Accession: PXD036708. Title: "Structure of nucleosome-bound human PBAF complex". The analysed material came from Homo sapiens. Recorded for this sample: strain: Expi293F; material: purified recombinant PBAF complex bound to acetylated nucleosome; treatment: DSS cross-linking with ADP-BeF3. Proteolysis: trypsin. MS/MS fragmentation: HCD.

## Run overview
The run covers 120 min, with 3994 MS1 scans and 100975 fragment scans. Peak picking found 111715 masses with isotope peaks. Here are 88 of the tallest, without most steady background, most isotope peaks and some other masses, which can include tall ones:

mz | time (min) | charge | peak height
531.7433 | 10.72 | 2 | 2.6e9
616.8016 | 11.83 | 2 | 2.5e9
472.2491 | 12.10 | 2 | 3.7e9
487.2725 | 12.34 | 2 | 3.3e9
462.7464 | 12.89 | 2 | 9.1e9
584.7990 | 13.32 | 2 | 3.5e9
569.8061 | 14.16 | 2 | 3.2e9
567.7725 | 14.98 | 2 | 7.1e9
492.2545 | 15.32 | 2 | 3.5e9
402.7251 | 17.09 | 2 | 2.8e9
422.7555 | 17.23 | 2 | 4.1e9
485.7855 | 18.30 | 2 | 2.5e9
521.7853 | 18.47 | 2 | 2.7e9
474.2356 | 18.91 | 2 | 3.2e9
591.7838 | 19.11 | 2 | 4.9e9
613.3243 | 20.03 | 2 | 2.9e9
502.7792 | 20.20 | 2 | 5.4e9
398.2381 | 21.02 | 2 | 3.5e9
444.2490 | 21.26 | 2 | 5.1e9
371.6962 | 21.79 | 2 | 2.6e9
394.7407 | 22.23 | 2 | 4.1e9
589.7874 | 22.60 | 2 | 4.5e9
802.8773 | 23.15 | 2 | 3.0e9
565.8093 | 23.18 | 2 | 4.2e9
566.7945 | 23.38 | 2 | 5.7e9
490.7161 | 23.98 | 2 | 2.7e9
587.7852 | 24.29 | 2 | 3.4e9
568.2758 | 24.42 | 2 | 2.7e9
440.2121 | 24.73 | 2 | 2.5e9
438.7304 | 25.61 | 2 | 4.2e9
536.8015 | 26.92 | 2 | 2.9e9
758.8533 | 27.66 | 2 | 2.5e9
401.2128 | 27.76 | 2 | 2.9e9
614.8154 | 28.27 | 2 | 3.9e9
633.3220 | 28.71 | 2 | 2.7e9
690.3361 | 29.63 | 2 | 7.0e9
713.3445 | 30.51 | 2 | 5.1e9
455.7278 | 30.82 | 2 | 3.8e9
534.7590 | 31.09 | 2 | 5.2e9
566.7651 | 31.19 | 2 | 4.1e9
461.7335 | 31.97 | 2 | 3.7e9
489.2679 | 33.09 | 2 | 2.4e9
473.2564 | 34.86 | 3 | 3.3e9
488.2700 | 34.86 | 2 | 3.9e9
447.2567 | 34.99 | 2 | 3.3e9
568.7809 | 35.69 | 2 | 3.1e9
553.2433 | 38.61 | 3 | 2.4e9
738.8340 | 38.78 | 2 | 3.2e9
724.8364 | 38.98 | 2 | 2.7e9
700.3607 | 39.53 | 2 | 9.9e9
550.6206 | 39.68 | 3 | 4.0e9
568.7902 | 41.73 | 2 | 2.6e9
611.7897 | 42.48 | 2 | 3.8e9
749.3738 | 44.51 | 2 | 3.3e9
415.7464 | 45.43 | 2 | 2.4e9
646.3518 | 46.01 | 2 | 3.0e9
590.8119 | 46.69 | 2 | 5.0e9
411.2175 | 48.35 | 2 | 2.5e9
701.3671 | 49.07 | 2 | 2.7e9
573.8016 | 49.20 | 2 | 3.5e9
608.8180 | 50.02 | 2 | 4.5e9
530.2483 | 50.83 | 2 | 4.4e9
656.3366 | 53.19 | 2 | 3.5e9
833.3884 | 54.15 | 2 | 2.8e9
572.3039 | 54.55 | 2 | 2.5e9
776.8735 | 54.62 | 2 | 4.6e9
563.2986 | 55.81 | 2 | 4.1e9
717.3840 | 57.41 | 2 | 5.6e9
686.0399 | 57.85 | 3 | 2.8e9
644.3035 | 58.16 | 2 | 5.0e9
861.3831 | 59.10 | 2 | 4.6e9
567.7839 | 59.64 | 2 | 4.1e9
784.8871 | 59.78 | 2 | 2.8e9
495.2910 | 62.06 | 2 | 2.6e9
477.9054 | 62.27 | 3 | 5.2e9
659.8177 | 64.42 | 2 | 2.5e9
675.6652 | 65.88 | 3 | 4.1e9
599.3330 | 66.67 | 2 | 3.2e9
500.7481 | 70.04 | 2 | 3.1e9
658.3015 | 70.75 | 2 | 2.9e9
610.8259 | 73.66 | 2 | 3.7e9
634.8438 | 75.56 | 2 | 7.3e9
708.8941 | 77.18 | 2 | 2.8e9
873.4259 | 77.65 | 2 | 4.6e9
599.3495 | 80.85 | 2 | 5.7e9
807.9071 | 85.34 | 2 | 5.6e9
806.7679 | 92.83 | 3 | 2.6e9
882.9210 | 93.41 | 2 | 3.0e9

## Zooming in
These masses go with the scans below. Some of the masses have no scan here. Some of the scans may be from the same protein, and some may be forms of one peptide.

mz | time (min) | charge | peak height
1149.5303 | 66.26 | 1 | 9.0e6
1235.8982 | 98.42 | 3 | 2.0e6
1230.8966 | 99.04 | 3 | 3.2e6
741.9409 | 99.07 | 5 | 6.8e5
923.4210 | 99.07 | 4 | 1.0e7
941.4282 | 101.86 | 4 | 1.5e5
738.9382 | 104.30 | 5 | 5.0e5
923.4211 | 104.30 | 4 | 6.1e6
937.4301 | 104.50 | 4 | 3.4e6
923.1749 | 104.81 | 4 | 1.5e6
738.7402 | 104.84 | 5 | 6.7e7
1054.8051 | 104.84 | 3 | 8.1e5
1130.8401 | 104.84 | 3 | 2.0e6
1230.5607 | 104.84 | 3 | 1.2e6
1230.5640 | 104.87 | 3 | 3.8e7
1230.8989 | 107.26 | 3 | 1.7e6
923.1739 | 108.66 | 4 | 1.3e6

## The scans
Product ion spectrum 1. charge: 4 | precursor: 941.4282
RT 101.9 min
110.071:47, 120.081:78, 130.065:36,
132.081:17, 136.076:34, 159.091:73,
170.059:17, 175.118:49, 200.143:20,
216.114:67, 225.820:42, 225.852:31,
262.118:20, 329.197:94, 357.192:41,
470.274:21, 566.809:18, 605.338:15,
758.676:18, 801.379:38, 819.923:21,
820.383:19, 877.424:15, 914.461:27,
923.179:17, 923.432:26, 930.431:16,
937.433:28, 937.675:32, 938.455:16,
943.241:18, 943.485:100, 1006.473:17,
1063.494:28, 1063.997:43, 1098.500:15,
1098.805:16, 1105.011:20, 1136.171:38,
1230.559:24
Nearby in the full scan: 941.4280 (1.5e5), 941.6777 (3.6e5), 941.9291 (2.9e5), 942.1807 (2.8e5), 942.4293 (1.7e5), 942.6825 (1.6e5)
ID: (+57.02)-WILDTDIFNEWM(+15.99)NEEDYEVDENRKPVSFR
Confidence: outside chance, 35%
Other contenders: none in contention
Labelled peaks:
ion	m/z
Imm-F	120.081
Imm-Y	136.076
Imm-W	159.091
y1+	175.118
a1+	216.114
internal FN	262.118
a2+	329.197
b2+	357.192
b3+	470.274
y9++	566.809
y5+	605.338
b6+	801.379
y13++	819.923
y19+++	820.383
y14++	877.424
b7+	914.461
y16++	1006.473
y17++	1063.494
y17++ 13C	1063.997
y26+++	1098.500
y27+++	1136.171

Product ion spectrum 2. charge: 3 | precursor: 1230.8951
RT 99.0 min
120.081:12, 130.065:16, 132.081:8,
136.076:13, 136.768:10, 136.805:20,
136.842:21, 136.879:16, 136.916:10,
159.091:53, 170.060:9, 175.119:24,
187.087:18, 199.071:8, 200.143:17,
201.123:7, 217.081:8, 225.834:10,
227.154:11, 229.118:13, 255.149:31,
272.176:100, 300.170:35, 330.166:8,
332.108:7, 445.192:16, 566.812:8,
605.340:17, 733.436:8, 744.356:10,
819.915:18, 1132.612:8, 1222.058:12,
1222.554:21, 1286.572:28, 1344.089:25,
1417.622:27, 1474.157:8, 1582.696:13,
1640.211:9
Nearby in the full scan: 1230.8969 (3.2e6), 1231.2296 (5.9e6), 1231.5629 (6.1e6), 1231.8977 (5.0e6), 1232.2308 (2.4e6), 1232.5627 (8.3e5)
ID: WILDTDIFN(+0.98)EWMNEEDYEVDENRKPVSFR
Confidence: probable, 85%
Other contenders: none in contention
Labelled peaks:
ion	m/z
Imm-F	120.081
Imm-Y	136.076
Imm-W	159.091
y1+	175.119
internal DT-H2O	199.071
internal LD-CO	201.123
internal DT	217.081
internal LD	229.118
a2+	272.176
b2+	300.170
internal LDT	330.166
internal DTD	332.108
internal LDTD	445.192
y9++	566.812
y5+	605.340
y6+	733.436
b6+	744.356
y13++	819.915
y9+	1132.612
y19++	1222.058
y19++ 13C	1222.554
y20++	1286.572
y21++	1344.089
y22++	1417.622
y23++	1474.157

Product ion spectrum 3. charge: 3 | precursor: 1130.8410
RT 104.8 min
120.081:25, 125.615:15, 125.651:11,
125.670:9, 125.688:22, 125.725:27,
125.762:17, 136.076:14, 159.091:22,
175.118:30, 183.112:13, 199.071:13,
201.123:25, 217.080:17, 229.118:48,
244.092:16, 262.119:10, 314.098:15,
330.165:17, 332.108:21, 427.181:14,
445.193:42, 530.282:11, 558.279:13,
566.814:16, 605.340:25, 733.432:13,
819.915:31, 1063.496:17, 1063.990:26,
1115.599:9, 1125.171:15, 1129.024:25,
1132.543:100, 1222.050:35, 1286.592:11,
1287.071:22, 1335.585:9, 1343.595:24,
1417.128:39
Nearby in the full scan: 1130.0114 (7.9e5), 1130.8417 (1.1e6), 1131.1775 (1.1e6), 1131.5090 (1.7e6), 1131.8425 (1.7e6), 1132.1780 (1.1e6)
Compared with scan 2, the neutral mass is about 300.16 Da lighter. The peaks in common include scan 2's y1+, y5+, y6+, y9++, y13++ and y19++.
ID: LDTDIFNEWMNEEDYEVDENRKPVSFR
Confidence: secure, 99%
Other contenders: none in contention
Labelled peaks:
ion	m/z
Imm-F	120.081
Imm-Y	136.076
Imm-W	159.091
y1+	175.118
internal DT-H2O	199.071
a2+	201.123
internal DT	217.080
b2+	229.118
internal NE	244.092
internal FN	262.119
internal DTD-H2O	314.098
b3+	330.165
internal DTD	332.108
b4-H2O+	427.181
b4+	445.193
a5+	530.282
b5+	558.279
y9++	566.814
y5+	605.340
y6+	733.432
y13++	819.915
y17++	1063.496
y17++ 13C	1063.990
y9-NH3+	1115.599
precursor-NH3+++	1125.171
y19++	1222.050
y21++	1343.595
y22++	1417.128

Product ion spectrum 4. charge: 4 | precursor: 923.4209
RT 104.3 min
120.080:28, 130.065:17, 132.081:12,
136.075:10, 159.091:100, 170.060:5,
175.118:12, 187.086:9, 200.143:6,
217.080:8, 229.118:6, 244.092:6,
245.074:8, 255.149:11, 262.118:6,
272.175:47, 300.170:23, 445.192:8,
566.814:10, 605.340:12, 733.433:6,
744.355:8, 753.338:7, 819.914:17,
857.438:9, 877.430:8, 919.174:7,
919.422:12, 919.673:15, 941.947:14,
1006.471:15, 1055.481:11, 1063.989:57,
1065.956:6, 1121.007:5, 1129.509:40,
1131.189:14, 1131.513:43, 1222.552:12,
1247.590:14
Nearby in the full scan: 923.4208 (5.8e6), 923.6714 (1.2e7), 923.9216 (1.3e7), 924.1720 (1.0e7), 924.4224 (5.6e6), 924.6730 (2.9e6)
Same neutral mass as scan 2, in a different charge state, but 5 min later. A modification may sit on another residue here, which would move the fragments between the two sites. Shared peaks include scan 2's b2+, b6+, y1+, y5+, y6+, y9++ and y13++.
ID: WILDTDIFNEWMN(+0.98)EEDYEVDENRKPVSFR
Confidence: secure, 98%
Other contenders: none in contention
Labelled peaks:
ion	m/z
Imm-F	120.080
Imm-Y	136.075
Imm-W	159.091
y1+	175.118
internal DT	217.080
internal LD	229.118
internal NE	244.092
internal FN	262.118
a2+	272.175
b2+	300.170
internal LDTD	445.192
y9++	566.814
y5+	605.340
y6+	733.433
b6+	744.355
y18+++	753.338
y13++	819.914
b7+	857.438
y14++	877.430
precursor-NH3++++	919.174
precursor-NH3++++ 13C	919.422
precursor-NH3++++ 13C2	919.673
y15++	941.947
y16++	1006.471
y17-NH3++	1055.481
y17++	1063.989
y18++	1129.509
y19++	1222.552
b10+	1247.590

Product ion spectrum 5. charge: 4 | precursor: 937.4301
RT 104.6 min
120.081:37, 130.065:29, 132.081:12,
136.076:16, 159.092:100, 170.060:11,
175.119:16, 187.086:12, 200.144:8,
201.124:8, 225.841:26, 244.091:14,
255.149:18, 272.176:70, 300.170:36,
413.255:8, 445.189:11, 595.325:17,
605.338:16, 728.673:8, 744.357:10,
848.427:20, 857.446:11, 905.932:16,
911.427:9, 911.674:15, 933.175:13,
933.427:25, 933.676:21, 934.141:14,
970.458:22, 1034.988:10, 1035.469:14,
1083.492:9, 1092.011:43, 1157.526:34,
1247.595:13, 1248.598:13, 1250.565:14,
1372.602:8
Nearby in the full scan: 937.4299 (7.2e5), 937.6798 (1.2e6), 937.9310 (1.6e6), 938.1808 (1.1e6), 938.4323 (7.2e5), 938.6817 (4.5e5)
Against scan 2, the neutral mass is about 56.03 Da heavier. Shared peaks include scan 2's b2+, b6+, y1+ and y5+.
ID: WILDTDIFNEWMNEEDYEVDENRK(+57.02)PVSFR
Confidence: uncertain, 60%
Other contenders: WILDTDIFNEWMNEEDYEVDE(+57.02)NRKPVSFR [outside chance, 10%]
Labelled peaks (best match):
ion	m/z
Imm-F	120.081
Imm-Y	136.076
Imm-W	159.092
y1+	175.119
internal NE	244.091
a2+	272.176
b2+	300.170
b3+	413.255
y9++	595.325
y5+	605.338
b6+	744.357
y13++	848.427
b7+	857.446
y14++	905.932
precursor-NH3++++	933.175
precursor-NH3++++ 13C	933.427
precursor-NH3++++ 13C2	933.676
y15++	970.458
y16++	1034.988
y17-NH3++	1083.492
y17++	1092.011
y18++	1157.526
b10+	1247.595
b10+ 13C	1248.598
y19++	1250.565

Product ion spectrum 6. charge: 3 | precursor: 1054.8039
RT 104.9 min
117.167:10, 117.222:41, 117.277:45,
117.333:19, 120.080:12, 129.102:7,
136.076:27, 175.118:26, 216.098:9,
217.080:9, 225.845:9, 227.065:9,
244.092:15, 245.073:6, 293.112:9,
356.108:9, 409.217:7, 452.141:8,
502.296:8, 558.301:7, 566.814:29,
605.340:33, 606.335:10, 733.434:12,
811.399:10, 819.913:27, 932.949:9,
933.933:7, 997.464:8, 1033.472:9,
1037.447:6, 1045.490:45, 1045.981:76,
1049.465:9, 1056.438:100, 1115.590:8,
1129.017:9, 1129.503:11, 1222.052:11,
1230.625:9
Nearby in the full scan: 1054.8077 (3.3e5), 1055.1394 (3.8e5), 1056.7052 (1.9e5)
Relative to scan 3, the neutral mass is about 228.11 Da lighter. The two peak together, so the shorter may have broken off the longer in the ion source. Recurring here: scan 3's y1+, y5+, y6+, y9++, y13++ and y19++. Shifted by that mass: that scan's b4+ to 217.080 (b2+ here).
ID: TDIFNEWMNEEDYEVDENRKPVSFR
Confidence: probable, 90%
Other contenders: none in contention
Labelled peaks:
ion	m/z
Imm-F	120.080
Imm-Y	136.076
y1+	175.118
b2+	217.080
y3+	409.217
y8++	502.296
y9-NH3++	558.301
y9++	566.814
y5+	605.340
y6+	733.434
y13-NH3++	811.399
y13++	819.913
y15-H2O++	932.949
y16-H2O++	997.464
b8+	1037.447
y9-NH3+	1115.590
y18++	1129.017
y19++	1222.052
y10-NH3+	1230.625

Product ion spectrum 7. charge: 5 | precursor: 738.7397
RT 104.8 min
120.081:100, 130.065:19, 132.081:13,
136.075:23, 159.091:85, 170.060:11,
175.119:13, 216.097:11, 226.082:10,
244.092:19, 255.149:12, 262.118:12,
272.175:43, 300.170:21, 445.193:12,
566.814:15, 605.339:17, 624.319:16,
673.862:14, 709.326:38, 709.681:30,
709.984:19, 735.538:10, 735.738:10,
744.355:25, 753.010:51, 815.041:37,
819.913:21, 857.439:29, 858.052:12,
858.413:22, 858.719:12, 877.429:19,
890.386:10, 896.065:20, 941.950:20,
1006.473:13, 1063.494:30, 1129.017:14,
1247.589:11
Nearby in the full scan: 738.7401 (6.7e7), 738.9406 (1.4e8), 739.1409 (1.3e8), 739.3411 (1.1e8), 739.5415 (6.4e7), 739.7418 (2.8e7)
Compared with scan 4, the neutral mass is about 0.99 Da lighter. The peaks in common include that scan's b10+, y1+, y5+, y9++, y13++, y14++, y15++ and y16++. Moved by the same mass, divided by the ion's charge: scan 4's y17++ to 1063.494, y18++ to 1129.017, y18+++ to 753.010.
ID: WILDTDIFNEWMNEEDYEVDENRKPVSFR
Confidence: secure, 99%
Other contenders: none in contention
Labelled peaks:
ion	m/z
Imm-F	120.081
Imm-Y	136.075
Imm-W	159.091
y1+	175.119
internal NE-CO	216.097
internal NE-H2O	226.082
internal NE	244.092
internal FN	262.118
a2+	272.175
b2+	300.170
internal LDTD	445.193
y9++	566.814
y5+	605.339
y11++	673.862
y17+++	709.326
b6+	744.355
y18+++	753.010
y19+++	815.041
y13++	819.913
b7+	857.439
y20+++	858.052
y14++	877.429
y21+++	896.065
y15++	941.950
y16++	1006.473
y17++	1063.494
y18++	1129.017
b10+	1247.589

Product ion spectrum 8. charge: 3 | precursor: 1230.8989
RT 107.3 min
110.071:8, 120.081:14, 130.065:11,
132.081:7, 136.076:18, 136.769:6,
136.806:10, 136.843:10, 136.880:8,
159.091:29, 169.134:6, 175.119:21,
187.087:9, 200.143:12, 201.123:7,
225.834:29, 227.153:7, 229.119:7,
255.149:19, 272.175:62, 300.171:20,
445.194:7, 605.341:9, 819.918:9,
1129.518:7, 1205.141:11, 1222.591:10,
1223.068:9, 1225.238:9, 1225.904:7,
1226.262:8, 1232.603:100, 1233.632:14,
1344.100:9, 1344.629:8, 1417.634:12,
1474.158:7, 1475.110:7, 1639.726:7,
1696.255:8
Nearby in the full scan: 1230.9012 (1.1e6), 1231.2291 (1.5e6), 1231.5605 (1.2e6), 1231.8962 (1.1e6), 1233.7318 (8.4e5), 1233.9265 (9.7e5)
The same precursor as scan 2, but 8 min later. A modification may sit on another residue here, which would move the fragments between the two sites. Shared peaks include that scan's b2+, y1+, y5+, y13++, y21++, y22++ and y23++.
ID: WILDTDIFNEWMN(+0.98)EEDYEVDENRKPVSFR
Confidence: uncertain, 60%
Other contenders: WILDTDIFN(+0.98)EWMNEEDYEVDENRKPVSFR [outside chance, 15%]
Labelled peaks (best match):
ion	m/z
Imm-F	120.081
Imm-Y	136.076
Imm-W	159.091
y1+	175.119
internal LD-CO	201.123
internal LD	229.119
a2+	272.175
b2+	300.171
internal LDTD	445.194
y5+	605.341
y13++	819.918
y18++	1129.518
precursor-NH3+++	1225.238
y21++	1344.100
y22++	1417.634
y23++	1474.158
y26++	1639.726
y27++	1696.255

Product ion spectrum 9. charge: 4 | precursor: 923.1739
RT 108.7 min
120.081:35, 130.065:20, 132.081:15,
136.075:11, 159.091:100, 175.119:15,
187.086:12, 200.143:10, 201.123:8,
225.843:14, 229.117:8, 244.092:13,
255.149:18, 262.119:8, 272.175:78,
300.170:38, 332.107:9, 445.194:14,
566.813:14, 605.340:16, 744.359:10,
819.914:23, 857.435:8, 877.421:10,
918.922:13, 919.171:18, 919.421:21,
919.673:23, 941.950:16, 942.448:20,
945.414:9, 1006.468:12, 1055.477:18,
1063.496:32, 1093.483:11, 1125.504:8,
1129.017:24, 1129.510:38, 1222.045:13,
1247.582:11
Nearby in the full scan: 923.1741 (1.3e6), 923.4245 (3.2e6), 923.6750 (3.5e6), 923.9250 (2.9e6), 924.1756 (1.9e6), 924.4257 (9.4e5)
The same neutral mass as scan 7, at another charge, but 4 min later. The peaks in common include scan 7's y5+, y9++, y13++, y14++, y15++, y16++, y17++ and y18++.
ID: WILDTDIFNEWMNEEDYEVDENRKPVSFR
Confidence: probable, 90%
Other contenders: none in contention
Labelled peaks:
ion	m/z
Imm-F	120.081
Imm-Y	136.075
Imm-W	159.091
y1+	175.119
internal LD-CO	201.123
internal LD	229.117
internal NE	244.092
internal FN	262.119
a2+	272.175
b2+	300.170
internal DTD	332.107
internal LDTD	445.194
y9++	566.813
y5+	605.340
b6+	744.359
y13++	819.914
b7+	857.435
y14++	877.421
precursor-NH3++++	918.922
precursor-NH3++++ 13C	919.171
precursor-NH3++++ 13C2	919.421
precursor-NH3++++ 13C3	919.673
y15++	941.950
y15++ 13C	942.448
y16++	1006.468
y17++	1063.496
y18++	1129.017
y18++ 13C	1129.510
y19++	1222.045
b10+	1247.582

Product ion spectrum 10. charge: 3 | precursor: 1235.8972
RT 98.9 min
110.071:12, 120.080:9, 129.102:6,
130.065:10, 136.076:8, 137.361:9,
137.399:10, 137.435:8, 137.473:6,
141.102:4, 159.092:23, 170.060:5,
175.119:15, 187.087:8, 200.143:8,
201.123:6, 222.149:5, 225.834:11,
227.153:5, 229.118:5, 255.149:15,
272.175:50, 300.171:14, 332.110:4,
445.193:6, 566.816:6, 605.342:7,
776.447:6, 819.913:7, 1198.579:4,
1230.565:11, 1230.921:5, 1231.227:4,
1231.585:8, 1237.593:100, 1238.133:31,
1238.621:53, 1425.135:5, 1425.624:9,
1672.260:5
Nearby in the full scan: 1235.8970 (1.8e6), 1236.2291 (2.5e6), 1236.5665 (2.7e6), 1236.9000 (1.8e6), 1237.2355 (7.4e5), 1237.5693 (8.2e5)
Against scan 9, this peptide measures about 16.00 Da heavier. Recurring here: scan 9's b2+, y1+, y5+, y9++ and y13++.
ID: WILDTDIFNEWM(+15.99)NEEDYEVDENRKPVSFR
Confidence: uncertain, 60%
Other contenders: none in contention
Labelled peaks:
ion	m/z
Imm-F	120.080
Imm-Y	136.076
Imm-W	159.092
y1+	175.119
a2+	272.175
b2+	300.171
internal DTD	332.110
internal LDTD	445.193
y9++	566.816
y5+	605.342
y13++	819.913
b10-NH3+	1230.565
y22++	1425.135
y22++ 13C	1425.624

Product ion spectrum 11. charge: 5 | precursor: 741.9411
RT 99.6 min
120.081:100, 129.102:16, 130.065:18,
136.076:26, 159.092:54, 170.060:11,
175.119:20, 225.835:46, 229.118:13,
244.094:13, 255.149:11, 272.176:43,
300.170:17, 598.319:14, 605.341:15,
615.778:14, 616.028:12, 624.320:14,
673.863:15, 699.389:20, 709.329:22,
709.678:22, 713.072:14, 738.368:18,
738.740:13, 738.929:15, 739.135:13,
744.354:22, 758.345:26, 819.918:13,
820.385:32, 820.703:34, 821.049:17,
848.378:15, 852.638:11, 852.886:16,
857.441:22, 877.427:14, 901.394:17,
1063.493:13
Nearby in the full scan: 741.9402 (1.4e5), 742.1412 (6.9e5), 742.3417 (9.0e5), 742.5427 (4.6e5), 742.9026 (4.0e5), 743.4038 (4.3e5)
Relative to scan 9, this peptide measures about 16.00 Da heavier. Shared peaks include scan 9's b2+, b6+, b7+, y1+, y5+, y13++, y14++ and y17++.
ID: WILDTDIFNEWM(+15.99)NEEDYEVDENRKPVSFR
Confidence: probable, 90%
Other contenders: none in contention
Labelled peaks:
ion	m/z
Imm-F	120.081
Imm-Y	136.076
Imm-W	159.092
y1+	175.119
internal LD	229.118
internal NE	244.094
a2+	272.176
b2+	300.170
y5+	605.341
y10++	624.320
y11++	673.863
y17+++	709.329
b6+	744.354
y18+++	758.345
y13++	819.918
b7+	857.441
y14++	877.427
y21+++	901.394
y17++	1063.493

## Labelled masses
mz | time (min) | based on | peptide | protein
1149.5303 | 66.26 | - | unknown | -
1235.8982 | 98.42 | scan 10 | WILDTDIFNEWM(+15.99)NEEDYEVDENRKPVSFR (uncertain) | SMARCC1, if the peptide is right
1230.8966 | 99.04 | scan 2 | WILDTDIFN(+0.98)EWMNEEDYEVDENRKPVSFR | SMARCC1
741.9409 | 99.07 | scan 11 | WILDTDIFNEWM(+15.99)NEEDYEVDENRKPVSFR | SMARCC1
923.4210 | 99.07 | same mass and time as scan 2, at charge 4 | WILDTDIFN(+0.98)EWMNEEDYEVDENRKPVSFR | SMARCC1
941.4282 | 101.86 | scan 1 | (+57.02)-WILDTDIFNEWM(+15.99)NEEDYEVDENRKPVSFR (only a guess) | SMARCC1, if the peptide is right
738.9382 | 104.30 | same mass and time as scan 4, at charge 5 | WILDTDIFNEWMN(+0.98)EEDYEVDENRKPVSFR | SMARCC1
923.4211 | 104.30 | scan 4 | WILDTDIFNEWMN(+0.98)EEDYEVDENRKPVSFR | SMARCC1
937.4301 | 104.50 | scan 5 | WILDTDIFNEWMNEEDYEVDENRK(+57.02)PVSFR (uncertain) | SMARCC1, if the peptide is right
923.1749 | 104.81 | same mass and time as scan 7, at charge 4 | WILDTDIFNEWMNEEDYEVDENRKPVSFR | SMARCC1
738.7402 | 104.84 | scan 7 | WILDTDIFNEWMNEEDYEVDENRKPVSFR | SMARCC1
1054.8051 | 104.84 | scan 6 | TDIFNEWMNEEDYEVDENRKPVSFR | SMARCC1
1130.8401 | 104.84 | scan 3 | LDTDIFNEWMNEEDYEVDENRKPVSFR | SMARCC1
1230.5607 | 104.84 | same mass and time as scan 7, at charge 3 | WILDTDIFNEWMNEEDYEVDENRKPVSFR | SMARCC1
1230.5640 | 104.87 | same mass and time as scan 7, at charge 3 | WILDTDIFNEWMNEEDYEVDENRKPVSFR | SMARCC1
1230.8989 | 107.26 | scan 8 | WILDTDIFNEWMN(+0.98)EEDYEVDENRKPVSFR (uncertain) | SMARCC1, if the peptide is right
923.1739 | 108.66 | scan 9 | WILDTDIFNEWMNEEDYEVDENRKPVSFR | SMARCC1

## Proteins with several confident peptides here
- Scans 2, 3, 4, 6, 7, 9 and 11: 3 peptides of SWI/SNF complex subunit SMARCC1 (SMARCC1, Q92922). These scans cover residues 269-297 of its 1105 residues. Scans 1, 5, 8 and 10 may belong here too.